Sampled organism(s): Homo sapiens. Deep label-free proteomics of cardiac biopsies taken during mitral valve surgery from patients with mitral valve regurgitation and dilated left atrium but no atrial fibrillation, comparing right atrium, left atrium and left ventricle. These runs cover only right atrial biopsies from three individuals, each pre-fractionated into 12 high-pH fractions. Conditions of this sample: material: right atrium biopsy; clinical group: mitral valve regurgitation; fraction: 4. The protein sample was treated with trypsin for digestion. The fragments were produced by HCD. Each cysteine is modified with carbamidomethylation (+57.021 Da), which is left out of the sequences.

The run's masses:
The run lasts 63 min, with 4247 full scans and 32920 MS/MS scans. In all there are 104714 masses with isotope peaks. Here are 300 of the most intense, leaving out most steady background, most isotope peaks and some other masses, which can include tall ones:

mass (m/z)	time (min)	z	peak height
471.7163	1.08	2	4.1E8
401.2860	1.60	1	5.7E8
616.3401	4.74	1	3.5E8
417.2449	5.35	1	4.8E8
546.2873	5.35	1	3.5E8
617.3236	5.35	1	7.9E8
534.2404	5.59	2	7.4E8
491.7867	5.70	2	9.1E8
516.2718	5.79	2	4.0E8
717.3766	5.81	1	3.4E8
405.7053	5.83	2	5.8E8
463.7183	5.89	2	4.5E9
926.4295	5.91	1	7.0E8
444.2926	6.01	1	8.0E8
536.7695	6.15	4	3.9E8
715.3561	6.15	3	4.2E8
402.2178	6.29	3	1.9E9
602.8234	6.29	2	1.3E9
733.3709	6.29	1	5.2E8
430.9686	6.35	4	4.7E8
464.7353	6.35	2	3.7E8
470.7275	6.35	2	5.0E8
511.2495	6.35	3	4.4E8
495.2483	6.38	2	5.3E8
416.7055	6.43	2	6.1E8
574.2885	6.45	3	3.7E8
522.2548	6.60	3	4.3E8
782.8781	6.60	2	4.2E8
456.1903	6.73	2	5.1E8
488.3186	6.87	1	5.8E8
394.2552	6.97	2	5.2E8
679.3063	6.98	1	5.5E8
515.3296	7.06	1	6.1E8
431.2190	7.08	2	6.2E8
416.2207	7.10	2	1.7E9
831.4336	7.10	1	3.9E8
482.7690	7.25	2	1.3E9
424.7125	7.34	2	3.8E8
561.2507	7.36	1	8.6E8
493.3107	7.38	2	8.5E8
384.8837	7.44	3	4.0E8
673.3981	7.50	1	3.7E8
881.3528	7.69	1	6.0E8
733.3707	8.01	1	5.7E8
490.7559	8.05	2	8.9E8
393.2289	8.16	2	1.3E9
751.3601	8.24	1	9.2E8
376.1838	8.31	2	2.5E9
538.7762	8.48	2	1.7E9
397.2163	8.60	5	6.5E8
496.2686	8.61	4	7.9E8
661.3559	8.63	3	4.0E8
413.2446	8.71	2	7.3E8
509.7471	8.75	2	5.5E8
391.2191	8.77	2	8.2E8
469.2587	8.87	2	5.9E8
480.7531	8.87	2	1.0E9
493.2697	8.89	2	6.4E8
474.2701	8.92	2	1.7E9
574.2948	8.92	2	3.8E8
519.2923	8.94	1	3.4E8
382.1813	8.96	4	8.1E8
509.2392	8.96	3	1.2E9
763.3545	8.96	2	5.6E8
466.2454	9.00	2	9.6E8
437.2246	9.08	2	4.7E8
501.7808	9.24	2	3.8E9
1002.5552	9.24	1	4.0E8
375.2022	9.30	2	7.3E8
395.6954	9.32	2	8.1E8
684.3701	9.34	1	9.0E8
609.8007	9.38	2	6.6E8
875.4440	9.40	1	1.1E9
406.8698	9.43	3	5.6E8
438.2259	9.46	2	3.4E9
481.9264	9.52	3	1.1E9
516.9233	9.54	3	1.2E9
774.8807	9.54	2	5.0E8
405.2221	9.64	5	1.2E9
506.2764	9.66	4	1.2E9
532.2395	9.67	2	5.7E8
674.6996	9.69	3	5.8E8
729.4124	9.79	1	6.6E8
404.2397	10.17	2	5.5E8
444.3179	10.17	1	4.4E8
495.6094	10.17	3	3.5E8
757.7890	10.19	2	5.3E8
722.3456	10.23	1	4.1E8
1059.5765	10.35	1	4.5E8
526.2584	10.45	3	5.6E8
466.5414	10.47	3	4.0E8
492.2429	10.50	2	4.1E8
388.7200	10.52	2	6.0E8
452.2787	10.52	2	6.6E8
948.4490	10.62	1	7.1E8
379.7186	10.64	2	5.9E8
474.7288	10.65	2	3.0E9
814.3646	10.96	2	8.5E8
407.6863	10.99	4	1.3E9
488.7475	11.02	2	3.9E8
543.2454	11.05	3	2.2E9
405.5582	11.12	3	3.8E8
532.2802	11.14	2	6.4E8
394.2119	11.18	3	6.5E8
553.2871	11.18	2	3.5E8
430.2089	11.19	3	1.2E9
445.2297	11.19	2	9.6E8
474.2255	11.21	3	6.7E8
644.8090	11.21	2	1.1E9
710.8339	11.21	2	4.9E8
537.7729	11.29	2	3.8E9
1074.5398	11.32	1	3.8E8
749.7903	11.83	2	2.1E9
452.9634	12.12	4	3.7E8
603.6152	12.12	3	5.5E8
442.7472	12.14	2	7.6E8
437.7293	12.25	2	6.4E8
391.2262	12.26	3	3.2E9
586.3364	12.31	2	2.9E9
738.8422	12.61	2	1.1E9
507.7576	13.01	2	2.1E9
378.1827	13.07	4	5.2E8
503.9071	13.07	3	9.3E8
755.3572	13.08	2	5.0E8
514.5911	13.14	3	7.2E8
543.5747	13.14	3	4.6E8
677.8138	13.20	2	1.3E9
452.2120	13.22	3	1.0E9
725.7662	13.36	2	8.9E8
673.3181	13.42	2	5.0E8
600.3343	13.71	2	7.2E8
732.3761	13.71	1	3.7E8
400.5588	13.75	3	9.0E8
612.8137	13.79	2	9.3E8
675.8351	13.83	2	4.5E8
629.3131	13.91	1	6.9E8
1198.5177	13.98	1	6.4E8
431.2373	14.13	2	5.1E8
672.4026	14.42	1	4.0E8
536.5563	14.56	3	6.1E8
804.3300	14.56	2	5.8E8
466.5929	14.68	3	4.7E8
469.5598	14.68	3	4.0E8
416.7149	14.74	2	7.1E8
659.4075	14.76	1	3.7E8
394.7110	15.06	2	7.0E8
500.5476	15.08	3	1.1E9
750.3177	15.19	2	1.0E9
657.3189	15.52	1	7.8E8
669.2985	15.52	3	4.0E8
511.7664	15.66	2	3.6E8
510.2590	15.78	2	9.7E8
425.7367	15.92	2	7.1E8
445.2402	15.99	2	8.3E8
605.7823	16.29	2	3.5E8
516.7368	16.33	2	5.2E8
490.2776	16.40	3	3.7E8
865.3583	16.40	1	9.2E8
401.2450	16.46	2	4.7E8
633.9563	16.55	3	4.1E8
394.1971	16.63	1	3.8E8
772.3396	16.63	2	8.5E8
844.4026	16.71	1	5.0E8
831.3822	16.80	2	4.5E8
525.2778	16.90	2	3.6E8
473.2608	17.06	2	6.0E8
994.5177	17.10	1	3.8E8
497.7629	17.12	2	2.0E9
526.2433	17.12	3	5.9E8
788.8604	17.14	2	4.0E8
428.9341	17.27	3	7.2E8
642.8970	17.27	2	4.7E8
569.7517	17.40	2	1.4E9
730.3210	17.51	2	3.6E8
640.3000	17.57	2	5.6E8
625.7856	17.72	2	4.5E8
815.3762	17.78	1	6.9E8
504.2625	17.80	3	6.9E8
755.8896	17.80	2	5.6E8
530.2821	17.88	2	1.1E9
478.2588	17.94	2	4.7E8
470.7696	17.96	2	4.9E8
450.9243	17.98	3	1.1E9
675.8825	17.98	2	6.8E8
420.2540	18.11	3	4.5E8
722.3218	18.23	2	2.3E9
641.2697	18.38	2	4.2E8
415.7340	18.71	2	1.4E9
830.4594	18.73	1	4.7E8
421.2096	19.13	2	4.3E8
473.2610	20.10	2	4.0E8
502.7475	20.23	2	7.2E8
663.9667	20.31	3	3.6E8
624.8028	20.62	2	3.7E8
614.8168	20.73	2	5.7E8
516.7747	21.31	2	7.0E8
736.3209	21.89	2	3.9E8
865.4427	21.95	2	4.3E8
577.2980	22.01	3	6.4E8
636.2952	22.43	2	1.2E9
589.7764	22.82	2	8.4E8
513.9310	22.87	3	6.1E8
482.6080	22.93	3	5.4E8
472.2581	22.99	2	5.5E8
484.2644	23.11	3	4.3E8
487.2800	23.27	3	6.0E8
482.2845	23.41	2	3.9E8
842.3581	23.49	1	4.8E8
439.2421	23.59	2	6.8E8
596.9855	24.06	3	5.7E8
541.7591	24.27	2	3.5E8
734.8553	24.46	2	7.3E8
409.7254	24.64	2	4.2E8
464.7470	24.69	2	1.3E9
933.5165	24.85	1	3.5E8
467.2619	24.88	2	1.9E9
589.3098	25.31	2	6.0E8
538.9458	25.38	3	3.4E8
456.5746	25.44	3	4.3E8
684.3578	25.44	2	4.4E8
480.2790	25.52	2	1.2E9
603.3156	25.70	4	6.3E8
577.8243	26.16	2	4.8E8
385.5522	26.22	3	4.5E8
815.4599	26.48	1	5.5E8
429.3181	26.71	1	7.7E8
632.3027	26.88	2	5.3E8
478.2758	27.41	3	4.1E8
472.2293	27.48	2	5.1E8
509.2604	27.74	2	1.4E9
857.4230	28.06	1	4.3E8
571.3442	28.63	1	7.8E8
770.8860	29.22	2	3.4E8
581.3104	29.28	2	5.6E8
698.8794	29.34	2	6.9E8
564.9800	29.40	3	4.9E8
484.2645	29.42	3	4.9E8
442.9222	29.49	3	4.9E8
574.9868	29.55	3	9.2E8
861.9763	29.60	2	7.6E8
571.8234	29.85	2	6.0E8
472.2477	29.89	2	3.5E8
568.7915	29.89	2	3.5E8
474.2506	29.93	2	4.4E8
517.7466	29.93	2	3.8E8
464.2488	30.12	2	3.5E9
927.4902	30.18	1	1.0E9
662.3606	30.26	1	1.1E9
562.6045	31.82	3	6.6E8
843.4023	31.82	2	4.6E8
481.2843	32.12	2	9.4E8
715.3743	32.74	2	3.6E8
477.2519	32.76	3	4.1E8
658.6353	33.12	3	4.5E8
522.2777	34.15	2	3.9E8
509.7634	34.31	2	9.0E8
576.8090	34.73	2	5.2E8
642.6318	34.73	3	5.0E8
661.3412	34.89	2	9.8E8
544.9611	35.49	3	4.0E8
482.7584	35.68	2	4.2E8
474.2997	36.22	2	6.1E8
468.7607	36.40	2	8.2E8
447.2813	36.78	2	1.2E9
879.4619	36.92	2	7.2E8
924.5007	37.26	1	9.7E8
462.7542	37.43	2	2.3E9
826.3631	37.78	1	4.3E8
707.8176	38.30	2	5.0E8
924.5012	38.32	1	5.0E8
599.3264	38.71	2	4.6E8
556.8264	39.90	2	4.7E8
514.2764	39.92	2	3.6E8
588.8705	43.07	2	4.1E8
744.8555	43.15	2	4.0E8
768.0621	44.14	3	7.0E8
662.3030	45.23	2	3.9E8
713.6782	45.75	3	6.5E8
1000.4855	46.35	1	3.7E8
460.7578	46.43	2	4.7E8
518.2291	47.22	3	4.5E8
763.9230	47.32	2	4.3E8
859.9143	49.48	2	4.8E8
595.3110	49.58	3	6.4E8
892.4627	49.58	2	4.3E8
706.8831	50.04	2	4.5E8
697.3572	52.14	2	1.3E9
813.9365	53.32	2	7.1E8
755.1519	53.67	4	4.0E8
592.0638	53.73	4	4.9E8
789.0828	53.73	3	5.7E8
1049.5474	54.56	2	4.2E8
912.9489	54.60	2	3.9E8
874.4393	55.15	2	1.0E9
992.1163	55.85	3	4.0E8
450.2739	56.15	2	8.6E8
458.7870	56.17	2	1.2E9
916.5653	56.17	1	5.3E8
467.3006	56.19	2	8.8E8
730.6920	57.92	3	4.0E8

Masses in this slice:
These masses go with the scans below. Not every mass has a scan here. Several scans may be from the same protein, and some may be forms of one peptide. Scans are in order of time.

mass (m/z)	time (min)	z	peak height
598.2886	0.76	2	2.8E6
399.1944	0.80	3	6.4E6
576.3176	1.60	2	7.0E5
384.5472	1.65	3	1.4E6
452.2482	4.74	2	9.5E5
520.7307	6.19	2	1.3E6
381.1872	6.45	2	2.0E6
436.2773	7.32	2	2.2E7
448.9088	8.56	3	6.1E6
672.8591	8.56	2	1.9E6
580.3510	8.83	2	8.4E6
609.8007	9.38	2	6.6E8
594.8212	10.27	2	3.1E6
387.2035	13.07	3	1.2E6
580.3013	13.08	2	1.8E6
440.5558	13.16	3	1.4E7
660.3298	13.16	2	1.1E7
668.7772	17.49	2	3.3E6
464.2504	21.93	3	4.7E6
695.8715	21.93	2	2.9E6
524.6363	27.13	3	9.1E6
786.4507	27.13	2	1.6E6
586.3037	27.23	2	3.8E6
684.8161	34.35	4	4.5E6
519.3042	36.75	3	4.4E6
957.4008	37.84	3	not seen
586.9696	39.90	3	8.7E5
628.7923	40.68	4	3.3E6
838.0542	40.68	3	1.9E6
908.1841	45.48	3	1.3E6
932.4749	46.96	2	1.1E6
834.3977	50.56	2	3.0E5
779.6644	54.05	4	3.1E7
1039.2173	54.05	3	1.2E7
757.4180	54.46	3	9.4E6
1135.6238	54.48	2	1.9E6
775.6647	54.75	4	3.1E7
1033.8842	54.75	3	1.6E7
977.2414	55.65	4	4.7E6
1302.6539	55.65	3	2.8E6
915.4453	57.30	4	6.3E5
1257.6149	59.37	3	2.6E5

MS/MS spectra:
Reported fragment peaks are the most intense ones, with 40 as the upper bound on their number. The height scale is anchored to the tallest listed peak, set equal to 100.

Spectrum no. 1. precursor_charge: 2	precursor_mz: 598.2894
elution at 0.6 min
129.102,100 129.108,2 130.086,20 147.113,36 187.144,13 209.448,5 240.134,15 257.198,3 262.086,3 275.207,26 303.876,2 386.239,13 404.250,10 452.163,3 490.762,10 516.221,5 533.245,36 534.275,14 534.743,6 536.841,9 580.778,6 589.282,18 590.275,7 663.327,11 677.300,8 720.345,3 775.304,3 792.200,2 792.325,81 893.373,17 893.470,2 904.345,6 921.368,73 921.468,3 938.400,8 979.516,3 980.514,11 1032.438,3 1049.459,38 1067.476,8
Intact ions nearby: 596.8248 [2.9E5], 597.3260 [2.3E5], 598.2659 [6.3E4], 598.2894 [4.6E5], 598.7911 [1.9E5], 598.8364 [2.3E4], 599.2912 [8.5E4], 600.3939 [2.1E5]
Candidates:
1. RFNDGSDEKK (confidence 99%)
Matched peaks:
129.102,y1-H2O
130.086,y1-NH3
147.113,y1
257.198,y2-H2O
275.207,y2
386.239,y3-H2O
404.250,y3
516.221,b4-NH3
533.245,b4
589.282,precursor-H2O^2
663.327,y6
677.300,b6
775.304,b7-NH3
792.325,b7
893.373,a8
904.345,b8-NH3
921.368,b8
1032.438,b9-NH3
1049.459,b9

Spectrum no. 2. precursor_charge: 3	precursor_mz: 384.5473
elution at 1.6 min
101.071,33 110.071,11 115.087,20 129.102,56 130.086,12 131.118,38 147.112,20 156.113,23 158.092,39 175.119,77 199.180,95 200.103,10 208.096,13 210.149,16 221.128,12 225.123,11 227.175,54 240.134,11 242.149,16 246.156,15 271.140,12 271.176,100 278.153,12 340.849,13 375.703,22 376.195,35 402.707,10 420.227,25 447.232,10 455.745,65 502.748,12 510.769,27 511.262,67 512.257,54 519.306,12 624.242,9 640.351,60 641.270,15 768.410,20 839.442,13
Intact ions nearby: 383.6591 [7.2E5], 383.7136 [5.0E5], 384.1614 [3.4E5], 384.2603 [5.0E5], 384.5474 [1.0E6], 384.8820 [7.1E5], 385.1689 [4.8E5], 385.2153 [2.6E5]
Candidates:
1. LQAAQKEHAR (confidence 99%)
Matched peaks:
101.071,Q immonium
110.071,H immonium
158.092,y1-NH3
175.119,y1
200.103,int(QA)
225.123,b2-NH3
242.149,b2
246.156,y2
271.140,int(QAA)
375.703,y6-H2O^2
376.195,y6-NH3^2
420.227,y7^2
447.232,y8-NH3^2
455.745,y8^2
510.769,y9-H2O^2
511.262,y9-NH3^2
512.257,y4
640.351,y5
768.410,y6
839.442,y7

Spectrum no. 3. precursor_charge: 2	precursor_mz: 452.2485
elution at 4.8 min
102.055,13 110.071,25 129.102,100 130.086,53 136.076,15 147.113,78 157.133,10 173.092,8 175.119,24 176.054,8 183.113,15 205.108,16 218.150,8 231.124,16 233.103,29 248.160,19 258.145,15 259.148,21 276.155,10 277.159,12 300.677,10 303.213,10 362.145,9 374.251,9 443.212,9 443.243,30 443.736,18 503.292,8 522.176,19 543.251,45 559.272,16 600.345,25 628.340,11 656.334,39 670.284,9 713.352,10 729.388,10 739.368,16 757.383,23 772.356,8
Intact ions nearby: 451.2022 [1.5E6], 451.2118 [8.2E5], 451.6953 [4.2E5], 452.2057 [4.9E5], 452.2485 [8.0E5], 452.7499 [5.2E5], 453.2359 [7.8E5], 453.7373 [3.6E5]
Candidates:
1. QREELTK (confidence 80%)
2. none of these (confidence 20%)
Matched peaks:
102.055,E immonium
129.102,y1-H2O
130.086,y1-NH3
147.113,y1
248.160,y2
443.243,precursor-H2O^2
443.736,precursor-NH3^2
543.251,b4
628.340,a5
656.334,b5
729.388,a6
739.368,b6-H2O
757.383,b6

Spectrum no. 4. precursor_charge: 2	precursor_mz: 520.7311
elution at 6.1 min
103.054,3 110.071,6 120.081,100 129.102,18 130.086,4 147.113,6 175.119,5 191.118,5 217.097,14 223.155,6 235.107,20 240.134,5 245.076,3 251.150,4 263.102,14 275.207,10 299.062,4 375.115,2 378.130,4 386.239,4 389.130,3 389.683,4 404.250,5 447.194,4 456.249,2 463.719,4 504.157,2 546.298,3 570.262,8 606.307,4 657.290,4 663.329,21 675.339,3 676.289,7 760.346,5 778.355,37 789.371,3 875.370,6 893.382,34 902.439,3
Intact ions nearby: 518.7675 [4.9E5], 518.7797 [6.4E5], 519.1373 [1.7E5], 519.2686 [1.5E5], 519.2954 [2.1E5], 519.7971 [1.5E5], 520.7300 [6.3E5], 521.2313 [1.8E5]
Against scan 1, this peptide measures about 155.12 Da lighter. Shared peaks include scan 1's y1, y2, y3 and y6. Moved by the same mass: scan 1's b4 to 378.130 (b3 here).
Candidates:
1. FN(deam)DGSDEKK (confidence 99%)
Matched peaks:
120.081,F immonium
129.102,y1-H2O
130.086,y1-NH3
147.113,y1
235.107,a2
245.076,int(DE)
263.102,b2
275.207,y2
375.115,int(N(deam)DGS)
378.130,b3
386.239,y3-H2O
389.130,int(GSDE)
389.683,y7^2
404.250,y3
447.194,y8^2
606.307,y5
663.329,y6
760.346,y7-H2O
778.355,y7
875.370,y8-H2O
893.382,y8

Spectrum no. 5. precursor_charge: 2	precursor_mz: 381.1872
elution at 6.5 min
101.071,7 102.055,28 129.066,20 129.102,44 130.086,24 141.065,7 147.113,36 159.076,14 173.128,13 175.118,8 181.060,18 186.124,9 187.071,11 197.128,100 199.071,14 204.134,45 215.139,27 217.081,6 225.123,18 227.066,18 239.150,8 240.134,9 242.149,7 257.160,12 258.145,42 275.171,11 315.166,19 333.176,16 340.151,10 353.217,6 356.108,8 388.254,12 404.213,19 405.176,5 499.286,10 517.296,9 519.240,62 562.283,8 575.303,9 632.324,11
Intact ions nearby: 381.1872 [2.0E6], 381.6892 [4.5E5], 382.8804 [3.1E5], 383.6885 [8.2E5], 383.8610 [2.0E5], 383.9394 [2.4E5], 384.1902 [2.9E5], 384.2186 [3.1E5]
Candidates:
1. EIDAEGK (confidence 99%)
Matched peaks:
102.055,a1
129.102,y1-H2O
130.086,y1-NH3
147.113,y1
159.076,int(DA-CO)
186.124,y2-H2O
187.071,int(DA)
204.134,y2
215.139,a2
225.123,b2-H2O
315.166,y3-H2O
333.176,y3
340.151,b3-H2O
404.213,y4
519.240,y5
632.324,y6

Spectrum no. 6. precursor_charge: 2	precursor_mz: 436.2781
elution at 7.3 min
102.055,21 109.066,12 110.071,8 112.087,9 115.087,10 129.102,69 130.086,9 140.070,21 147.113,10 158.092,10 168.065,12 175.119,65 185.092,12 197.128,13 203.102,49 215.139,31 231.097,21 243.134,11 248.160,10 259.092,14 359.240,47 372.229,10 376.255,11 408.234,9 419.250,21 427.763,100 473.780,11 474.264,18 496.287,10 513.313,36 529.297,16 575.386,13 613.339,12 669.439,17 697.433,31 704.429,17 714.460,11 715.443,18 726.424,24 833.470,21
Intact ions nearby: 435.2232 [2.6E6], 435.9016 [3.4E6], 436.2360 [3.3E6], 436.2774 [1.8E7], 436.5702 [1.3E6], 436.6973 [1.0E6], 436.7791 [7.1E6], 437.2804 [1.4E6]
Candidates:
1. KLRDIAR (confidence 99%)
Matched peaks:
112.087,R-NH3 immonium
158.092,y1-NH3
175.119,y1
359.240,y3
372.229,y6^2
427.763,precursor-NH3^2
474.264,y4
496.287,b4-NH3
513.313,b4
613.339,y5-NH3
669.439,a6
697.433,b6
726.424,y6-NH3

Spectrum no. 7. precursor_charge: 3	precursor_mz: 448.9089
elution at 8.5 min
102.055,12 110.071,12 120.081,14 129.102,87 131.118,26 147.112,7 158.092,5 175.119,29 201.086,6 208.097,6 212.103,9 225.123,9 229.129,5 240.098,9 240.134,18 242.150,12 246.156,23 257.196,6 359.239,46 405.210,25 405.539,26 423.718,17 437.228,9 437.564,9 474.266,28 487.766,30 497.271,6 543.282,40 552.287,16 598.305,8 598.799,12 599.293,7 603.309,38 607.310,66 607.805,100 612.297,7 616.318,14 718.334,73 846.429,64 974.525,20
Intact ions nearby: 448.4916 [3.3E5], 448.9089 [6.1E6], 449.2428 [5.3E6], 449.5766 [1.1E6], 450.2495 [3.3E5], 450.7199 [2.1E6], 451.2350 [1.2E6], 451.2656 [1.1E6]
Candidates:
1. IQEKKDEDIAR (confidence 99%)
Matched peaks:
102.055,E immonium
158.092,y1-NH3
175.119,y1
225.123,b2-NH3
229.129,y2-NH3
242.150,b2
246.156,y2
257.196,int(KK)
359.239,y3
423.718,y7^2
474.266,y4
487.766,y8^2
543.282,y9-H2O^2
552.287,y9^2
603.309,y5
607.310,y10-H2O^2
607.805,y10-NH3^2
616.318,y10^2
718.334,y6
846.429,y7
974.525,y8

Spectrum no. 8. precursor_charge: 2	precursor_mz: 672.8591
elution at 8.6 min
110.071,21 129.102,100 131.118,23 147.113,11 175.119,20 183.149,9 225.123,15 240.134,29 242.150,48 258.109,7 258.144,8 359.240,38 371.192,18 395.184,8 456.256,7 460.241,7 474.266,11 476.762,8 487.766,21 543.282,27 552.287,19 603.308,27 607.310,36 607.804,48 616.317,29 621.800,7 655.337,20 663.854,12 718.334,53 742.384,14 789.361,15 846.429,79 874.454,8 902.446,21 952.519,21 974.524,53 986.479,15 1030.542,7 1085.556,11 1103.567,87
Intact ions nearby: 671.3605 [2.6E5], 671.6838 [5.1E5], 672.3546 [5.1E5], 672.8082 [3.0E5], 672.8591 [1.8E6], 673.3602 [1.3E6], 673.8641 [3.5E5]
The same neutral mass as scan 7, in a different charge state and at about the same time. Recurring here: scan 7's y4, y5, y6, y7, y8, y8^2, y9^2 and y10^2.
Candidates:
1. IQEKKDEDIAR (confidence 99%)
Matched peaks:
175.119,y1
225.123,b2-NH3
240.134,int(EK-H2O)
242.150,b2
258.109,int(QE)
258.144,int(EK)
359.240,y3
371.192,b3
456.256,y4-H2O
474.266,y4
487.766,y8^2
543.282,y9-H2O^2
552.287,y9^2
603.308,y5
607.310,y10-H2O^2
607.804,y10-NH3^2
616.317,y10^2
663.854,precursor-H2O^2
718.334,y6
846.429,y7
974.524,y8
986.479,b8
1085.556,y9-H2O
1103.567,y9

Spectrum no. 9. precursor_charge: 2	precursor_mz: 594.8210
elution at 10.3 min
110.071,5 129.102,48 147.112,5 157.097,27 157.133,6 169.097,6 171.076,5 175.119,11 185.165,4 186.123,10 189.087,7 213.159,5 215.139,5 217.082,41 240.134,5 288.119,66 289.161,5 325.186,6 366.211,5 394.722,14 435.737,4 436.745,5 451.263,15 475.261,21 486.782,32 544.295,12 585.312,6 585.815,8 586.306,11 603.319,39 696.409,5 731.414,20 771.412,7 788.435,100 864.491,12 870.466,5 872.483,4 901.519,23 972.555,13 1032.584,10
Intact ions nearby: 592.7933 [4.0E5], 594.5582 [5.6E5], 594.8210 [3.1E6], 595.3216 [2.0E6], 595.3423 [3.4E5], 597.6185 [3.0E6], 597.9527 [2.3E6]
Candidates:
1. TDALGKQSVNR (confidence 99%)
Matched peaks:
175.119,y1
186.123,int(GK)
189.087,a2
217.082,b2
288.119,b3
289.161,y2
366.211,y6^2
394.722,y7^2
451.263,y8^2
475.261,y4
486.782,y9^2
544.295,y10^2
585.312,y5-H2O
585.815,precursor-H2O^2
586.306,precursor-NH3^2
603.319,y5
731.414,y6
771.412,y7-NH3
788.435,y7
901.519,y8
972.555,y9

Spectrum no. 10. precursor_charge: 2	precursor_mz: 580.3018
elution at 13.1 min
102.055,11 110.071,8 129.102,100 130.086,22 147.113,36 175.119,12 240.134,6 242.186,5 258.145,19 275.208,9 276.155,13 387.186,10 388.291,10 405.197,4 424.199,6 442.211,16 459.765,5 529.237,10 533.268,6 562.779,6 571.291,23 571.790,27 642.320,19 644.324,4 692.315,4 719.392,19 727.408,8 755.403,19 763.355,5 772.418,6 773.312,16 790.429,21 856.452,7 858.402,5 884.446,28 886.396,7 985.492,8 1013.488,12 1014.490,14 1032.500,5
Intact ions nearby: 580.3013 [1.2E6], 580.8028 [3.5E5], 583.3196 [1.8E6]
Candidates:
1. QRDELIEEK (confidence 99%)
Matched peaks:
102.055,E immonium
129.102,y1-H2O
130.086,y1-NH3
147.113,y1
258.145,y2-H2O
276.155,y2
387.186,y3-H2O
405.197,y3
529.237,b4
571.291,precursor-H2O^2
571.790,precursor-NH3^2
642.320,b5
727.408,a6
755.403,b6
856.452,a7
858.402,y7-NH3
884.446,b7
985.492,a8
1013.488,b8
1014.490,b8 iso1

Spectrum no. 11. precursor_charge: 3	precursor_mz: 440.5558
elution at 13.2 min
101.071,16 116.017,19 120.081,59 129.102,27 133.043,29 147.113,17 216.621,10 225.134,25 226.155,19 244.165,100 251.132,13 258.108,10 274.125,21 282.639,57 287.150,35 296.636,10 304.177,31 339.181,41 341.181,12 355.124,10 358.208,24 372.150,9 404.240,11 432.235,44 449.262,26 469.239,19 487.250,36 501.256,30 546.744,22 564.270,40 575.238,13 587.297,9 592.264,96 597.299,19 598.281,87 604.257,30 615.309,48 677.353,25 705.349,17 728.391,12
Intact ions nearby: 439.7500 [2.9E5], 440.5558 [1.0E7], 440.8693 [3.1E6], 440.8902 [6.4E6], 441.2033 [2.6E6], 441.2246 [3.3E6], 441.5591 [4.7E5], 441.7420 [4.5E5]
Candidates:
1. FRQCLQENPK (confidence 99%)
Matched peaks:
101.071,Q immonium
120.081,F immonium
129.102,y1-H2O
133.043,C(cam) immonium
147.113,y1
216.621,b3^2
226.155,y2-H2O
244.165,y2
258.108,int(QE)
287.150,b2-NH3
296.636,b4^2
304.177,b2
341.181,y3-NH3
358.208,y3
372.150,int(QEN)
404.240,a3
432.235,b3
469.239,y4-H2O
487.250,y4
564.270,a4
575.238,b4-NH3
592.264,b4
597.299,y5-H2O
598.281,y5-NH3
615.309,y5
677.353,a5
705.349,b5
728.391,y6

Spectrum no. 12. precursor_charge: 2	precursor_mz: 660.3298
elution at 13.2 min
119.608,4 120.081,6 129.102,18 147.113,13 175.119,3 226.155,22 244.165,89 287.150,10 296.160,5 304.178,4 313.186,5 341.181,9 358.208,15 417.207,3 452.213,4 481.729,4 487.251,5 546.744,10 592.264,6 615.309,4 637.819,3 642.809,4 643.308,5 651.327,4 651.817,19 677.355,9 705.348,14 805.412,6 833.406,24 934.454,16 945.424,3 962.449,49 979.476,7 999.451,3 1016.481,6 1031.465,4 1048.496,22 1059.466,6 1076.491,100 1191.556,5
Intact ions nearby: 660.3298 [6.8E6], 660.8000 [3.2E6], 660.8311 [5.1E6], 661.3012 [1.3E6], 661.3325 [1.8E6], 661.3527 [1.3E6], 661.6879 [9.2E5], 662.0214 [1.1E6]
Same neutral mass as scan 11, in a different charge state and at about the same time. Recurring here: that scan's b2, b4, b5, y1, y2, y3, y4 and y5.
Candidates:
1. FRQCLQENPK (confidence 99%)
Matched peaks:
120.081,F immonium
129.102,y1-H2O
147.113,y1
226.155,y2-H2O
244.165,y2
287.150,b2-NH3
304.178,b2
341.181,y3-NH3
358.208,y3
417.207,b6^2
481.729,b7^2
487.251,y4
592.264,b4
615.309,y5
651.327,precursor-H2O^2
651.817,precursor-NH3^2
677.355,a5
705.348,b5
805.412,a6
833.406,b6
934.454,a7
945.424,b7-NH3
962.449,b7
999.451,y8-NH3
1016.481,y8
1048.496,a8
1059.466,b8-NH3
1076.491,b8

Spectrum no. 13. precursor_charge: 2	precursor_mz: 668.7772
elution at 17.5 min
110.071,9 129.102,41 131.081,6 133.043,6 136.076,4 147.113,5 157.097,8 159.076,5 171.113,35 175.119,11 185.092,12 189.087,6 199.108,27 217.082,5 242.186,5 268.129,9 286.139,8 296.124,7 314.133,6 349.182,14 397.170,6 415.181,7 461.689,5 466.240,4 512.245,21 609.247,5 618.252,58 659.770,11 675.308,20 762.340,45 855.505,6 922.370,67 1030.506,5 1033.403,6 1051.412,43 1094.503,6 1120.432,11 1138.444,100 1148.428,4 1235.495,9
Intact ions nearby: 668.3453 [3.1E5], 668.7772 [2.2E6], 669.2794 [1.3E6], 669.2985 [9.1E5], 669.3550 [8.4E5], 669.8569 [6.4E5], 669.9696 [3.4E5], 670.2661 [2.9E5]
Candidates:
1. TPSECSYYSSR (confidence 99%)
Matched peaks:
133.043,C(cam) immonium
136.076,Y immonium
157.097,int(PS-CO)
171.113,a2
175.119,y1
185.092,int(PS)
189.087,int(SE-CO)
199.108,b2
217.082,int(SE)
268.129,b3-H2O
286.139,b3
296.124,int(PSE-H2O)
314.133,int(PSE)
349.182,y3
397.170,b4-H2O
415.181,b4
461.689,y7^2
512.245,y4
609.247,y10-H2O^2
618.252,y10^2
659.770,precursor-H2O^2
675.308,y5
762.340,y6
922.370,y7
1033.403,y8-H2O
1051.412,y8
1120.432,y9-H2O
1138.444,y9
1235.495,y10

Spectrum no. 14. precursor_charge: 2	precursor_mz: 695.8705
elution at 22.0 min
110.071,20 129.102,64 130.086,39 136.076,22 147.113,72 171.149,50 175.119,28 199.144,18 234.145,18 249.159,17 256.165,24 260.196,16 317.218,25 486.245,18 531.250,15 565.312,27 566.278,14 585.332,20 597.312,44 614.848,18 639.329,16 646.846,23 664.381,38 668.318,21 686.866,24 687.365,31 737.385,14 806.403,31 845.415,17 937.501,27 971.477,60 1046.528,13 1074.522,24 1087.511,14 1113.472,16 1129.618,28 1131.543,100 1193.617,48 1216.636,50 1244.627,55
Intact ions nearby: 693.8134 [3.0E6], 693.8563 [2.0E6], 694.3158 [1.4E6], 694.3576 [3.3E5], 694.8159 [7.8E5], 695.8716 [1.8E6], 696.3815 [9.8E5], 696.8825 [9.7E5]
Candidates:
1. ISVREPM(diox)QTGIK (confidence 90%)
Matched peaks:
129.102,y1-H2O
130.086,y1-NH3
147.113,y1
260.196,y2
317.218,y3
566.278,b10^2
585.332,b5
639.329,y11^2
664.381,b6-H2O
686.866,precursor-H2O^2
687.365,precursor-H2O^2 iso1
806.403,y7
845.415,b7
1046.528,a9
1074.522,b9
1131.543,b10
1216.636,a11
1244.627,b11

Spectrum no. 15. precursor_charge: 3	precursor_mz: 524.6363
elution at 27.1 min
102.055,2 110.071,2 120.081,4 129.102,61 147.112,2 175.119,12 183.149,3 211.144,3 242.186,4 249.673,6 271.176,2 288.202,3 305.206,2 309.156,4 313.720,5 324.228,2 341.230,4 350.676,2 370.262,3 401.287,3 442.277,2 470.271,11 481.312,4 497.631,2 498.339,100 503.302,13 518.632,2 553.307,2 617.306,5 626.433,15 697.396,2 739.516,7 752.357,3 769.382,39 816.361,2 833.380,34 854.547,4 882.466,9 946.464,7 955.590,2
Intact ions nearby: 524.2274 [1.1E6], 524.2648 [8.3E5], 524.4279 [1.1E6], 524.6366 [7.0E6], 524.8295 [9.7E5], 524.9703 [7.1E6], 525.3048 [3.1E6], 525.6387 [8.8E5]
Candidates:
1. RIAEM(ox)TDIKPILR (confidence 99%)
Matched peaks:
102.055,E immonium
175.119,y1
183.149,int(PI-CO)
211.144,int(PI)
242.186,int(IK)
249.673,y4^2
271.176,y2-NH3
288.202,y2
305.206,y5-NH3^2
309.156,b5^2
313.720,y5^2
324.228,int(PIL)
341.230,b3
350.676,b6-H2O^2
370.262,y6^2
401.287,y3
442.277,a4
470.271,b4
481.312,y4-NH3
498.339,y4
503.302,precursor-CH4SO^3
518.632,precursor-H2O^3
553.307,b5-CH4SO
617.306,b5
626.433,y5
739.516,y6
769.382,b7-CH4SO
816.361,b7-NH3
833.380,b7
854.547,y7
882.466,b8-CH4SO
946.464,b8
955.590,y8

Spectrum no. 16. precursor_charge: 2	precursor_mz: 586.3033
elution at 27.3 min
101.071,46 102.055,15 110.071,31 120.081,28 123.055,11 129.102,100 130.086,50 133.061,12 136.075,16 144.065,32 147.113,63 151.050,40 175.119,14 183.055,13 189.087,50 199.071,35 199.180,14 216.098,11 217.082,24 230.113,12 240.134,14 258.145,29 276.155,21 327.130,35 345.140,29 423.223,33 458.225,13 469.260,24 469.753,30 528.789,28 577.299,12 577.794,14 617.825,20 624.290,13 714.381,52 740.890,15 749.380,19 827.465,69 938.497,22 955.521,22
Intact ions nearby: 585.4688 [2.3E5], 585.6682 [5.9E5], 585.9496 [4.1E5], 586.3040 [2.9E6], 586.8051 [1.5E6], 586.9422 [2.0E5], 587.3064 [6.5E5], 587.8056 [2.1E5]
Candidates:
1. DTQLKYFEK (confidence 99%)
Matched peaks:
101.071,Q immonium
102.055,E immonium
120.081,F immonium
129.102,y1-H2O
130.086,y1-NH3
136.075,Y immonium
147.113,y1
189.087,a2
199.071,b2-H2O
217.082,b2
230.113,int(TQ)
258.145,y2-H2O
276.155,y2
327.130,b3-H2O
345.140,b3
423.223,y3
458.225,b4
469.260,y7-H2O^2
469.753,y7-NH3^2
528.789,y8^2
577.299,precursor-H2O^2
577.794,precursor-NH3^2
714.381,y5
749.380,b6
827.465,y6
938.497,y7-NH3
955.521,y7

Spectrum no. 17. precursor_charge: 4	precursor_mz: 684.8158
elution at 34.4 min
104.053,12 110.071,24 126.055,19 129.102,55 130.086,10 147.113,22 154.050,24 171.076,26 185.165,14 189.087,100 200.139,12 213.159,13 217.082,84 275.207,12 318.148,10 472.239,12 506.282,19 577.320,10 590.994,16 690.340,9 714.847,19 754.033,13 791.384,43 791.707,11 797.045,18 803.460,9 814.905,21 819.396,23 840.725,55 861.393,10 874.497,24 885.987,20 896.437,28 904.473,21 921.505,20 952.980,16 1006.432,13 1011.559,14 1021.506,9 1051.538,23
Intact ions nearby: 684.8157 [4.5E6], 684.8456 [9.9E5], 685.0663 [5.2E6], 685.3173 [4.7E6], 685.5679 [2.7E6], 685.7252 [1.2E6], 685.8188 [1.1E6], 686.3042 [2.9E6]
Candidates:
1. SEMEM(ox)AHLYSLCDAAHAQTEVAKK (confidence 60%)
2. SEM(ox)EMAHLYSLCDAAHAQTEVAKK (confidence 40%)
Matched peaks, assuming the first:
104.053,M immonium
110.071,H immonium
129.102,y1-H2O
130.086,y1-NH3
147.113,y1
189.087,a2
200.139,int(AK)
217.082,b2
275.207,y2
506.282,y9^2
577.320,y11^2
714.847,y13^2
754.033,y20^3
797.045,y21^3
803.460,y7
814.905,y15^2
840.725,y22^3
874.497,y8
896.437,y16^2
952.980,y17^2
1011.559,y9
1021.506,y18^2
Probably mixed in: VAM(ox)FLTDSNNIK [z=2] - b3 318.148, y6 690.340, y7 791.384, y8 904.473, y9 1051.538

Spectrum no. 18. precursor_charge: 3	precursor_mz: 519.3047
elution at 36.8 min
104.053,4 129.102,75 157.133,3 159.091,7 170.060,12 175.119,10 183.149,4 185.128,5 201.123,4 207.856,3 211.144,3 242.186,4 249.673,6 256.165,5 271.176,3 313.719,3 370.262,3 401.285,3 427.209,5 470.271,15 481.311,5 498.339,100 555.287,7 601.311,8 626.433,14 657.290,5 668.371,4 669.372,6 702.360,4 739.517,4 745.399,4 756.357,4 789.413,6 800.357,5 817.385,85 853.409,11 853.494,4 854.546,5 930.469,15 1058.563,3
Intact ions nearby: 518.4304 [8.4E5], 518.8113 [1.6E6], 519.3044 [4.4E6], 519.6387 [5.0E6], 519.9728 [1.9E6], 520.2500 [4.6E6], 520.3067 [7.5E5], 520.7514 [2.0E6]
Compared with scan 15, the neutral mass is about 15.99 Da lighter. Recurring here: that scan's y3, y4, y4^2, y5, y5^2, y6, y6^2 and y7. Moved by the same mass: that scan's b5 to 601.311, b7 to 817.385, b8 to 930.469.
Candidates:
1. RIAEMTDIKPILR (confidence 99%)
Matched peaks:
104.053,M immonium
157.133,int(IA-CO)
175.119,y1
183.149,int(PI-CO)
185.128,int(IA)
211.144,int(PI)
242.186,int(IK)
249.673,y4^2
271.176,y2-NH3
313.719,y5^2
370.262,y6^2
401.285,y3
470.271,b4
481.311,y4-NH3
498.339,y4
601.311,b5
626.433,y5
702.360,b6
739.517,y6
800.357,b7-NH3
817.385,b7
854.546,y7
930.469,b8
1058.563,b9

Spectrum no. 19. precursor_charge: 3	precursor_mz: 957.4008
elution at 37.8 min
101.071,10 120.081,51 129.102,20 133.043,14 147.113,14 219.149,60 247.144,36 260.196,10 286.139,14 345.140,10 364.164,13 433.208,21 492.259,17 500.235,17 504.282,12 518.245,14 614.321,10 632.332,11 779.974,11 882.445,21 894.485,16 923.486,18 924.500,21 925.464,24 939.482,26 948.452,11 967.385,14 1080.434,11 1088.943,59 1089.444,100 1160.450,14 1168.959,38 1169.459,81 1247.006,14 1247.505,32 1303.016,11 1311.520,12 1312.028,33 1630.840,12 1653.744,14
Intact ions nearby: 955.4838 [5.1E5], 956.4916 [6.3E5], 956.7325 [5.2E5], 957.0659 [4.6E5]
Candidates:
1. FVEGVCPFCGYEEARGDQCDKCGK as its M+2 isotope (confidence 90%)
Matched peaks:
101.071,Q immonium
120.081,F immonium
129.102,y1-H2O
133.043,C(cam) immonium
147.113,y1
219.149,a2
247.144,b2
286.139,int(VEG)
364.164,y3
433.208,b4
492.259,y4
1080.434,y18-NH3^2
1088.943,y18^2
1089.444,y18^2 iso1
1160.450,y19-NH3^2
1168.959,y19^2
1169.459,y19^2 iso1
1247.006,y21^2
1247.505,y21^2 iso1
1303.016,y22-NH3^2
1311.520,y22^2
1312.028,y22^2 iso1

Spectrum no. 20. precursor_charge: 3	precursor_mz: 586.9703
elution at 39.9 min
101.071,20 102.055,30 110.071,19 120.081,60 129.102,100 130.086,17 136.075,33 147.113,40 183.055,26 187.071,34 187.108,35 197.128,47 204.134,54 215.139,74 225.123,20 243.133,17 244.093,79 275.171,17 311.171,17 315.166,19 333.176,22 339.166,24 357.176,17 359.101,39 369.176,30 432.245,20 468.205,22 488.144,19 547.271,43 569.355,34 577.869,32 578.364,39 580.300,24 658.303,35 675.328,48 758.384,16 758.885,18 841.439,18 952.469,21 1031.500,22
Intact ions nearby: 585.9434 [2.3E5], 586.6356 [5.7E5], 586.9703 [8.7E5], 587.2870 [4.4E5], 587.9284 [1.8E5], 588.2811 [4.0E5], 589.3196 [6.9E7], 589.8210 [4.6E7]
Candidates: no reliable match

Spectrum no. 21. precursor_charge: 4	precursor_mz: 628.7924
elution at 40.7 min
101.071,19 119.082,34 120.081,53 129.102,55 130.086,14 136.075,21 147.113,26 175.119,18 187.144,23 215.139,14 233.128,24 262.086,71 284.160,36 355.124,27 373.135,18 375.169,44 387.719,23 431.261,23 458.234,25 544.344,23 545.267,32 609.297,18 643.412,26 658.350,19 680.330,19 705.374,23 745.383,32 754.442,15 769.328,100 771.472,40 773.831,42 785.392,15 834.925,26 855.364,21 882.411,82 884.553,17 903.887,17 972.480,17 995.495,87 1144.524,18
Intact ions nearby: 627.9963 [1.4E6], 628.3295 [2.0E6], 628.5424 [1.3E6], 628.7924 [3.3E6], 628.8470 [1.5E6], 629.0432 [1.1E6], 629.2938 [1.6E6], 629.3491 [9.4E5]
Candidates:
1. GKCVLFPYGGCQGN(deam)GNKFYSEK as its M+1 isotope (confidence 75%)
2. none of these (confidence 25%)
Matched peaks:
101.071,Q immonium
120.081,F immonium
129.102,y1-H2O
130.086,y1-NH3
136.075,Y immonium
147.113,y1
458.234,y7^2
705.374,b6
773.831,y14^2
855.364,y15^2
903.887,y16^2
972.480,y8
1144.524,y10

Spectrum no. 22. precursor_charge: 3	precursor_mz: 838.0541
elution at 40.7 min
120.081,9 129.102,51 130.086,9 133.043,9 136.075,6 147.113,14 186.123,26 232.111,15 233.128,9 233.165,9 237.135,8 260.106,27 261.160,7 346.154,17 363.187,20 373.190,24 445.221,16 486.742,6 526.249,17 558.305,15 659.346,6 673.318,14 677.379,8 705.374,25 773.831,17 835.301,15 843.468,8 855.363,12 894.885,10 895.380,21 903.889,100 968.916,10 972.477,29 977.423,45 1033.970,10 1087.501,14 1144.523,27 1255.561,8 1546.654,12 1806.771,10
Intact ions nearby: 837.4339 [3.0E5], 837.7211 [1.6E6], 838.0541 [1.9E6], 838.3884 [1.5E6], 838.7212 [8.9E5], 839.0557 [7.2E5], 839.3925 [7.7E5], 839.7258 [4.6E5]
Candidates:
1. GKCVLFPYGGCQGN(deam)GNKFYSEK as its M+1 isotope (confidence 90%)
Matched peaks:
120.081,F immonium
129.102,y1-H2O
130.086,y1-NH3
133.043,C(cam) immonium
136.075,Y immonium
147.113,y1
186.123,b2
232.111,int(CV-CO)
233.165,int(LF-CO)
260.106,int(CV)
261.160,int(LF)
346.154,b3
363.187,y3
373.190,int(CVL)
445.221,b4
486.742,y8^2
526.249,y4
558.305,b5
673.318,y5
677.379,a6
705.374,b6
773.831,y14^2
855.363,y15^2
894.885,y16-H2O^2
895.380,y16-NH3^2
903.889,y16^2
968.916,y17-NH3^2
972.477,y8
977.423,y17^2
1033.970,y18^2
1087.501,y9
1144.523,y10
1255.561,y11-NH3
1546.654,y14
1806.771,y16

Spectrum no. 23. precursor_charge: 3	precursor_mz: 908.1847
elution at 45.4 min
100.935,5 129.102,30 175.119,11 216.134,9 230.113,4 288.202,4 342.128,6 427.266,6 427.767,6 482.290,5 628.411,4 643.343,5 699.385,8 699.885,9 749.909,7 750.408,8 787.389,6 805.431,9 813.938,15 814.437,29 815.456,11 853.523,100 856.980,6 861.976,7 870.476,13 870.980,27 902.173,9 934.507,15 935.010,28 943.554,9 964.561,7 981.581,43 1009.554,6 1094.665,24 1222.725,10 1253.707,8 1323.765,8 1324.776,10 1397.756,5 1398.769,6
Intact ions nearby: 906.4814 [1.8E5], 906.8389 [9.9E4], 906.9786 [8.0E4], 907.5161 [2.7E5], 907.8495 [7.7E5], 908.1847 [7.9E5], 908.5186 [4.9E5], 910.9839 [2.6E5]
Candidates:
1. SKGTAEKLKPEDITQIQPQQLVLR as its M+2 isotope (confidence 90%)
Matched peaks:
175.119,y1
216.134,b2
230.113,int(TQ)
288.202,y2
342.128,int(PED)
427.266,y7^2
427.767,y7^2 iso1
628.411,y5
699.385,b13^2
699.885,b13^2 iso1
749.909,b14^2
750.408,b14^2 iso1
805.431,b15-NH3^2
813.938,b15^2
814.437,b15^2 iso1
815.456,b8
853.523,y7
870.476,b16^2
870.980,b16^2 iso1
934.507,b17^2
935.010,b17^2 iso1
943.554,b9
964.561,y8-NH3
981.581,y8
1094.665,y9
1222.725,y10
1323.765,y11
1324.776,y11 iso1
1397.756,b13
1398.769,b13 iso1

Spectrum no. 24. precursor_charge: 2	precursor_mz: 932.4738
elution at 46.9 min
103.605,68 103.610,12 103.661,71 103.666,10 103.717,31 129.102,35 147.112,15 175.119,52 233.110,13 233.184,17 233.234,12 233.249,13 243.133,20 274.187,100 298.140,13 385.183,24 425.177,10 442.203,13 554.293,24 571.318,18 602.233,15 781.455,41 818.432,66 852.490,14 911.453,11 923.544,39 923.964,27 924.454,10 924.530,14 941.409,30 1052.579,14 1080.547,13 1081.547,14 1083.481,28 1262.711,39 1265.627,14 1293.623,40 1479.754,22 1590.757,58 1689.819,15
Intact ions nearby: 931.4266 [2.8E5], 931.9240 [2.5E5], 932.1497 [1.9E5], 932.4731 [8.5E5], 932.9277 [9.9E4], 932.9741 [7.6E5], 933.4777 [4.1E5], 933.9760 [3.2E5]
Candidates:
1. (ac)-ADRGCPLEAAPLPAEVR (confidence 99%)
Matched peaks:
175.119,y1
243.133,int(LE)
274.187,y2
298.140,int(PAE)
385.183,b3
425.177,b4-NH3
442.203,b4
554.293,y5-NH3
571.318,y5
602.233,b5
781.455,y7
818.432,y15^2
852.490,y8
923.964,precursor-NH3^2
941.409,b8
1052.579,y10
1083.481,b10
1262.711,y12
1265.627,a12
1293.623,b12
1479.754,y14
1590.757,b15
1689.819,b16

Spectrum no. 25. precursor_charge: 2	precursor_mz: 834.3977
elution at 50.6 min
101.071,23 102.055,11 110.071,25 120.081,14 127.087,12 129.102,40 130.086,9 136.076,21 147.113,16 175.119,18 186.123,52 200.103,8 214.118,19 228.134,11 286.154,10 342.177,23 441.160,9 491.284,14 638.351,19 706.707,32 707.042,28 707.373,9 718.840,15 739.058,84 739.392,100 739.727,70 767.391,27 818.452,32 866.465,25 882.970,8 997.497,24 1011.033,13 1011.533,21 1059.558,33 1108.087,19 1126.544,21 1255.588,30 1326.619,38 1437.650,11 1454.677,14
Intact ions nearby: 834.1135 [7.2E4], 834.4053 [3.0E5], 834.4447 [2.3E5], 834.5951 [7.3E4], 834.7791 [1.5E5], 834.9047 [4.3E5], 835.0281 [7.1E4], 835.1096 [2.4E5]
Candidates:
1. NVQAEEMVEFSSGLK (confidence 99%)
Matched peaks:
101.071,Q immonium
102.055,E immonium
120.081,F immonium
129.102,y1-H2O
130.086,y1-NH3
147.113,y1
186.123,a2
214.118,b2
342.177,b3
491.284,y5
638.351,y6
718.840,y13-H2O^2
767.391,y7
866.465,y8
997.497,y9
1126.544,y10
1255.588,y11
1326.619,y12
1437.650,y13-NH3
1454.677,y13

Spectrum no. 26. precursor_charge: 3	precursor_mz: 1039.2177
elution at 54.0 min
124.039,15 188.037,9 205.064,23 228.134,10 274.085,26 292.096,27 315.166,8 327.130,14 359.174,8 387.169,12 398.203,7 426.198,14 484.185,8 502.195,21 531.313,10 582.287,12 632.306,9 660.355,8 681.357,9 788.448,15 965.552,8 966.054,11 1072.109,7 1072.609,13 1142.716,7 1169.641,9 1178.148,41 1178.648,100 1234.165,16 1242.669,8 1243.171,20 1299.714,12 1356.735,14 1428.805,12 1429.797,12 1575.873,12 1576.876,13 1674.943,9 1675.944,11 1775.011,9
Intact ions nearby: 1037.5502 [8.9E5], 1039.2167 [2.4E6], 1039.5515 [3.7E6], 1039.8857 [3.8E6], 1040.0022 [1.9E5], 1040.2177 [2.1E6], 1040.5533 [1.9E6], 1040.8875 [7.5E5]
Candidates:
1. GM(ox)SLNLEPDNVGVVVFGNDKLIKEGDIVK (confidence 90%)
Matched peaks:
205.064,b2
228.134,int(LN)
274.085,b3-H2O
292.096,b3
315.166,int(SLN)
327.130,int(PDN)
387.169,b4-H2O
426.198,int(PDNV)
502.195,b5-NH3
531.313,y5
582.287,int(PDNVGV)
632.306,b6
660.355,y6
788.448,y7
965.552,y18^2
966.054,y18^2 iso1
1072.109,y20^2
1072.609,y20^2 iso1
1142.716,y10
1169.641,y22-NH3^2
1178.148,y22^2
1178.648,y22^2 iso1
1234.165,y23-NH3^2
1242.669,y23^2
1243.171,y23^2 iso1
1428.805,y13
1429.797,y13 iso1
1575.873,y14
1576.876,y14 iso1
1674.943,y15
1675.944,y15 iso1

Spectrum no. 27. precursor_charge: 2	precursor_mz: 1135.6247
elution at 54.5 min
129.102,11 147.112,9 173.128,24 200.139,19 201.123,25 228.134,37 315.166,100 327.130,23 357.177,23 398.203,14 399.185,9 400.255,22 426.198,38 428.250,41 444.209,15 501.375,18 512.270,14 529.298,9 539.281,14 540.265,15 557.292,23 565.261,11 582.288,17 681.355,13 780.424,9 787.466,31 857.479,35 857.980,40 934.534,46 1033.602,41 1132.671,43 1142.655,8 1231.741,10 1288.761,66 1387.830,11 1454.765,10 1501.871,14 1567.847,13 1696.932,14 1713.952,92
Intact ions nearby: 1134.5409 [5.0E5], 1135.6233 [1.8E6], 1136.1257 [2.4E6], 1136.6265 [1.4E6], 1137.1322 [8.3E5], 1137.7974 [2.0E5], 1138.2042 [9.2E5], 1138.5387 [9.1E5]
Candidates:
1. SLNLEPDNVGVVVFGNDKLIK (confidence 99%)
Matched peaks:
129.102,y1-H2O
147.112,y1
173.128,a2
200.139,int(LN-CO)
201.123,b2
228.134,int(LN)
315.166,b3
327.130,int(PDN)
357.177,int(NLE)
400.255,a4
426.198,int(PDNV)
428.250,b4
501.375,y4
529.298,a5
539.281,b5-H2O
540.265,b5-NH3
557.292,b5
582.288,int(PDNVGV)
787.466,y7
857.479,y16^2
857.980,y16^2 iso1
934.534,y8
1033.602,y9
1132.671,y10
1231.741,y11
1288.761,y12
1387.830,y13
1501.871,y14
1696.932,y16-NH3
1713.952,y16

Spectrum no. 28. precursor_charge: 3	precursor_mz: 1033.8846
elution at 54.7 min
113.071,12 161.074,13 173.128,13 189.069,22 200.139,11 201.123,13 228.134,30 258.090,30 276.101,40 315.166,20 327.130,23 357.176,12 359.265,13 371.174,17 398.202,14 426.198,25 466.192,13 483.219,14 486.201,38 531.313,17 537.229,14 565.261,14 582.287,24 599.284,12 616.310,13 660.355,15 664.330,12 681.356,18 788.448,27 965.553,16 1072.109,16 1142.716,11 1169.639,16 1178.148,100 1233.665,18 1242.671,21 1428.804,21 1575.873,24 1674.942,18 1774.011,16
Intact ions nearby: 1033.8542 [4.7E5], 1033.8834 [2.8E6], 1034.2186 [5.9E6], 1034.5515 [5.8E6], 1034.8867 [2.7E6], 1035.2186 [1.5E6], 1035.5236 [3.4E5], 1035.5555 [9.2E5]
Against scan 26, this peptide measures about 16.00 Da lighter. The peaks in common include that scan's y10, y13, y14, y15, y18^2, y20^2, y22^2 and y23^2. Shifted by that mass: scan 26's b2 to 189.069, b3 to 276.101, b6 to 616.310.
Candidates:
1. GMSLNLEPDNVGVVVFGNDKLIKEGDIVK (confidence 99%)
Matched peaks:
161.074,a2
173.128,int(SL-CO)
189.069,b2
200.139,int(LN-CO)
201.123,int(SL)
228.134,int(LN)
258.090,b3-H2O
276.101,b3
315.166,int(SLN)
327.130,int(PDN)
357.176,int(NLE)
359.265,y3
371.174,b4-H2O
426.198,int(PDNV)
483.219,int(PDNVG)
486.201,b5-NH3
531.313,y5
582.287,int(PDNVGV)
599.284,b6-NH3
616.310,b6
660.355,y6
788.448,y7
965.553,y18^2
1072.109,y20^2
1142.716,y10
1169.639,y22-NH3^2
1178.148,y22^2
1233.665,y23-H2O^2
1242.671,y23^2
1428.804,y13
1575.873,y14
1674.942,y15
1774.011,y16

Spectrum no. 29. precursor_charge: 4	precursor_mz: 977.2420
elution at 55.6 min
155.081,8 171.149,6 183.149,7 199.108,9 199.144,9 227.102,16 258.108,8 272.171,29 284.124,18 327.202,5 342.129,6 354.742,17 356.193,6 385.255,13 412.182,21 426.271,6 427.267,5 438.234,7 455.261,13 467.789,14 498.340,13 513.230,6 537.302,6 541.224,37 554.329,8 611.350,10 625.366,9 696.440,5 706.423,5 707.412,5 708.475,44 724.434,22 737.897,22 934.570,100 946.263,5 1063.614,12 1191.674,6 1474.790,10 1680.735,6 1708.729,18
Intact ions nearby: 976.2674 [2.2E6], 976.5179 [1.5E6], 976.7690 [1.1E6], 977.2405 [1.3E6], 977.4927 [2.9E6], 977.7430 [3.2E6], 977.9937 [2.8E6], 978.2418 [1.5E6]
Candidates:
1. VVAQGVGIPEDSIFTMADRGECVPGEQEPEPILIPR (confidence 90%)
Matched peaks:
155.081,int(PG)
171.149,a2
199.108,int(PE-CO)
199.144,b2
227.102,int(PE)
258.108,int(EQ)
272.171,y2
284.124,int(PGE)
327.202,int(GVGI)
342.129,int(PED)
354.742,y6^2
356.193,int(VAQG)
385.255,y3
412.182,int(PGEQ)
427.267,a5
438.234,b5-NH3
455.261,b5
467.789,y8^2
498.340,y4
537.302,b6-NH3
541.224,int(PGEQE)
554.329,b6
611.350,b7
696.440,a8
706.423,b8-H2O
707.412,b8-NH3
708.475,y6
724.434,b8
737.897,y13^2
934.570,y8
1063.614,y9
1191.674,y10
1474.790,y13

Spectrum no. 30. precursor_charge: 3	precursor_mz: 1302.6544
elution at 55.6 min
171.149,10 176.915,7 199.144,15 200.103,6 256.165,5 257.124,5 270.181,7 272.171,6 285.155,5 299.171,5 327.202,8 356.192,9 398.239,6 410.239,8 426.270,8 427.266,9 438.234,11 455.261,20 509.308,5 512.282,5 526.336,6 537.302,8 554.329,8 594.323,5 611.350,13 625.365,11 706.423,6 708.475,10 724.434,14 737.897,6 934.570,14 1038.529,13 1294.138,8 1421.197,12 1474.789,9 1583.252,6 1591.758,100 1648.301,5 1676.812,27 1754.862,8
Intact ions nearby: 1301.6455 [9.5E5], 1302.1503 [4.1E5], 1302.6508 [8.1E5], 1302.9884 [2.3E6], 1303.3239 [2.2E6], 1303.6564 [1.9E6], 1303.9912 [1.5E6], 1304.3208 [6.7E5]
Same neutral mass as scan 29, in a different charge state and at about the same time. Shared peaks include scan 29's b6, b7, b8, y2, y6, y8, y13 and y13^2.
Candidates:
1. VVAQGVGIPEDSIFTMADRGECVPGEQEPEPILIPR (confidence 90%)
Matched peaks:
171.149,a2
199.144,b2
200.103,int(AQ)
257.124,int(AQG)
270.181,b3
272.171,y2
285.155,int(QGV)
299.171,int(VAQ)
327.202,int(GVGI)
356.192,int(VAQG)
398.239,b4
427.266,a5
438.234,b5-NH3
455.261,b5
526.336,a6
537.302,b6-NH3
554.329,b6
594.323,b7-NH3
611.350,b7
706.423,b8-H2O
708.475,y6
724.434,b8
737.897,y13^2
934.570,y8
1038.529,y18^2
1421.197,y25^2
1474.789,y13
1583.252,y28-NH3^2
1591.758,y28^2
1648.301,y29^2
1676.812,y30^2
1754.862,y32^2

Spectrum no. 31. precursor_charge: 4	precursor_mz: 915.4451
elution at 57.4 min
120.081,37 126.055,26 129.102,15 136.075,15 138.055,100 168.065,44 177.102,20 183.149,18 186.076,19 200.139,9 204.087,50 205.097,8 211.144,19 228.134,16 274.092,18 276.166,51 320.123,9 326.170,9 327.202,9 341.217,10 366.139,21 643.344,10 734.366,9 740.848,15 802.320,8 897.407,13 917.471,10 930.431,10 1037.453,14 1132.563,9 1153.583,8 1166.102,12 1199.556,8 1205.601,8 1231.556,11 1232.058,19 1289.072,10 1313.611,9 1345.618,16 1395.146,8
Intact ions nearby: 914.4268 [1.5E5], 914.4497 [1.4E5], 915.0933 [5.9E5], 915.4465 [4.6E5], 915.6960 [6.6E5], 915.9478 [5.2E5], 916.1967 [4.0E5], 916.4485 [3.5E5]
Candidates:
1. GFDPLLNLVLDGTIEYM(ox)RDPDDQYKLTEDTR (confidence 90%)
Matched peaks:
120.081,F immonium
136.075,Y immonium
177.102,a2
205.097,b2
276.166,y2
320.123,b3
326.170,int(DPL)
327.202,int(NLV)
341.217,int(LLN)
643.344,b6
734.366,y6
740.848,y12^2
897.407,y22^3
930.431,y23^3
1153.583,y9
1199.556,y20-CH4SO^2
1231.556,y20^2
1232.058,y20^2 iso1
1289.072,y21^2
1313.611,y22-CH4SO^2
1345.618,y22^2
1395.146,y23^2

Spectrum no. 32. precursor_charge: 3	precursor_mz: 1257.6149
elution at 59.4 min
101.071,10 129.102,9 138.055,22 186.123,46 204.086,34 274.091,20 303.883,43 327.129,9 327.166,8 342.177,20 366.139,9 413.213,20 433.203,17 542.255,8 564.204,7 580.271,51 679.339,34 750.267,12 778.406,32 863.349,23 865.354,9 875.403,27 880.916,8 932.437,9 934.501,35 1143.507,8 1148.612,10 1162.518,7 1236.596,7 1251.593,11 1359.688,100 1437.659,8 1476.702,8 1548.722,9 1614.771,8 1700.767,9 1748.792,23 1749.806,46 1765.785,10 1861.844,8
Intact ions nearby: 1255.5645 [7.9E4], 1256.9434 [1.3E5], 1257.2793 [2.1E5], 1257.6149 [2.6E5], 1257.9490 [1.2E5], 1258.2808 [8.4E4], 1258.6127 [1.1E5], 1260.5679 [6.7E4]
Candidates:
1. NVQAEEM(ox)VEFSSGLKGMSLNLEPDNVGVVVFGNDK as its M+2 isotope (confidence 45%)
2. NVQAEEMVEFSSGLKGM(ox)SLNLEPDNVGVVVFGNDK as its M+2 isotope (confidence 35%)
3. NVQAEEM(ox)VEFSSGLKGMSLN(deam)LEPDNVGVVVFGNDK as its M+1 isotope (confidence 5%)
Matched peaks, assuming the first:
101.071,Q immonium
129.102,y1-H2O
186.123,a2
327.129,int(PDN)
342.177,b3
413.213,b4
433.203,y4
542.255,b5
580.271,y5
679.339,y6
778.406,y7
934.501,y9
1359.688,y13
1437.659,b27-H2O^2

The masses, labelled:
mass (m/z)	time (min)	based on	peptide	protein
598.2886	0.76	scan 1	RFNDGSDEKK	ATP5F1A
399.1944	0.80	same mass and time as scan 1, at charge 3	RFNDGSDEKK	ATP5F1A
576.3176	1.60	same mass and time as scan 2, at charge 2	LQAAQKEHAR	KIF21A (or a close relative)
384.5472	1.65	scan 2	LQAAQKEHAR	KIF21A (or a close relative)
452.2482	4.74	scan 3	QREELTK (uncertain)	KIF21A, if the peptide is right
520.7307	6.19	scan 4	FN(deam)DGSDEKK	ATP5F1A
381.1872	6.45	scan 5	EIDAEGK	TOMM70
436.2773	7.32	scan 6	KLRDIAR	ABAT
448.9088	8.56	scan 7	IQEKKDEDIAR	CCDC50
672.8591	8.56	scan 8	IQEKKDEDIAR	CCDC50
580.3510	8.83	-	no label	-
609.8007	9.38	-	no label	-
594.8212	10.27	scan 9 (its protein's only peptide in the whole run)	TDALGKQSVNR	ATPAF1 (rests on one peptide)
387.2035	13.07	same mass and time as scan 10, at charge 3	QRDELIEEK	LRRFIP2
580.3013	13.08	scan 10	QRDELIEEK	LRRFIP2
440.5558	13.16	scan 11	FRQCLQENPK	PITRM1
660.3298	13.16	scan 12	FRQCLQENPK	PITRM1
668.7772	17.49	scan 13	TPSECSYYSSR	LRRFIP2
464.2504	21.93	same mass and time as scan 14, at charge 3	ISVREPM(diox)QTGIK	ATP5F1A
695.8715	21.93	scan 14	ISVREPM(diox)QTGIK	ATP5F1A
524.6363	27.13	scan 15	RIAEM(ox)TDIKPILR	PITRM1
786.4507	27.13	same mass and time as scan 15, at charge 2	RIAEM(ox)TDIKPILR	PITRM1
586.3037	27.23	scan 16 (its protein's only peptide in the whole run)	DTQLKYFEK	TATDN1 (rests on one peptide)
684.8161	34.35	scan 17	SEMEM(ox)AHLYSLCDAAHAQTEVAKK (site uncertain)	TOMM70
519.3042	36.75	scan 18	RIAEMTDIKPILR	PITRM1
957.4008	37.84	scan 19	FVEGVCPFCGYEEARGDQCDKCGK as its M+2 isotope	MARS1
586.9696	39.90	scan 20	no label	-
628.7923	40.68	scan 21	GKCVLFPYGGCQGN(deam)GNKFYSEK as its M+1 isotope (uncertain)	AMBP, if the peptide is right
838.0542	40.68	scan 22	GKCVLFPYGGCQGN(deam)GNKFYSEK as its M+1 isotope	AMBP
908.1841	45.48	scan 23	SKGTAEKLKPEDITQIQPQQLVLR as its M+2 isotope	ITGB1
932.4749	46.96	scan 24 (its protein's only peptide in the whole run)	(ac)-ADRGCPLEAAPLPAEVR	DIP2A (rests on one peptide)
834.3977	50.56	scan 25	NVQAEEMVEFSSGLK	ATP5F1A
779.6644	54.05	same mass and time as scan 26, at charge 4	GM(ox)SLNLEPDNVGVVVFGNDKLIKEGDIVK	ATP5F1A
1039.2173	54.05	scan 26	GM(ox)SLNLEPDNVGVVVFGNDKLIKEGDIVK	ATP5F1A
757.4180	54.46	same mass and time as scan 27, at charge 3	SLNLEPDNVGVVVFGNDKLIK	ATP5F1A
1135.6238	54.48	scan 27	SLNLEPDNVGVVVFGNDKLIK	ATP5F1A
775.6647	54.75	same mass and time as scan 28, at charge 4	GMSLNLEPDNVGVVVFGNDKLIKEGDIVK	ATP5F1A
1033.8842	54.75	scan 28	GMSLNLEPDNVGVVVFGNDKLIKEGDIVK	ATP5F1A
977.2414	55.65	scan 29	VVAQGVGIPEDSIFTMADRGECVPGEQEPEPILIPR	AMBP
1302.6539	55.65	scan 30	VVAQGVGIPEDSIFTMADRGECVPGEQEPEPILIPR	AMBP
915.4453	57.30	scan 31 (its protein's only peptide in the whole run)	GFDPLLNLVLDGTIEYM(ox)RDPDDQYKLTEDTR	LSM7 (rests on one peptide)
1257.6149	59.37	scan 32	NVQAEEM(ox)VEFSSGLKGMSLNLEPDNVGVVVFGNDK as its M+2 isotope (modification uncertain)	ATP5F1A

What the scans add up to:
- Scans 1, 4, 14, 25, 26, 27, 28 and 32: 7 peptides of ATP synthase F(1) complex subunit alpha, mitochondrial (ATP5F1A, P25705). These scans cover residues 89-132, 183-194 and 231-240 of its 553 residues.
- Scans 5 and 17: 2 peptides of Mitochondrial import receptor subunit TOM70 (TOMM70, O94826). These scans cover residues 320-326 and 577-600 of its 608 residues.
- Scans 10 and 13: 2 peptides of Leucine-rich repeat flightless-interacting protein 2 (LRRFIP2, Q9Y608). These scans cover residues 219-229 and 451-459 of its 721 residues.
- Scans 11, 12, 15 and 18: 2 peptides of Presequence protease, mitochondrial (PITRM1, Q5JRX3). These scans cover residues 474-483 and 751-763 of its 1037 residues.
- Scans 22, 29 and 30: 2 peptides of Protein AMBP (AMBP, P02760). These scans cover residues 167-202 and 310-331 of its 352 residues. Scan 21 may belong here too.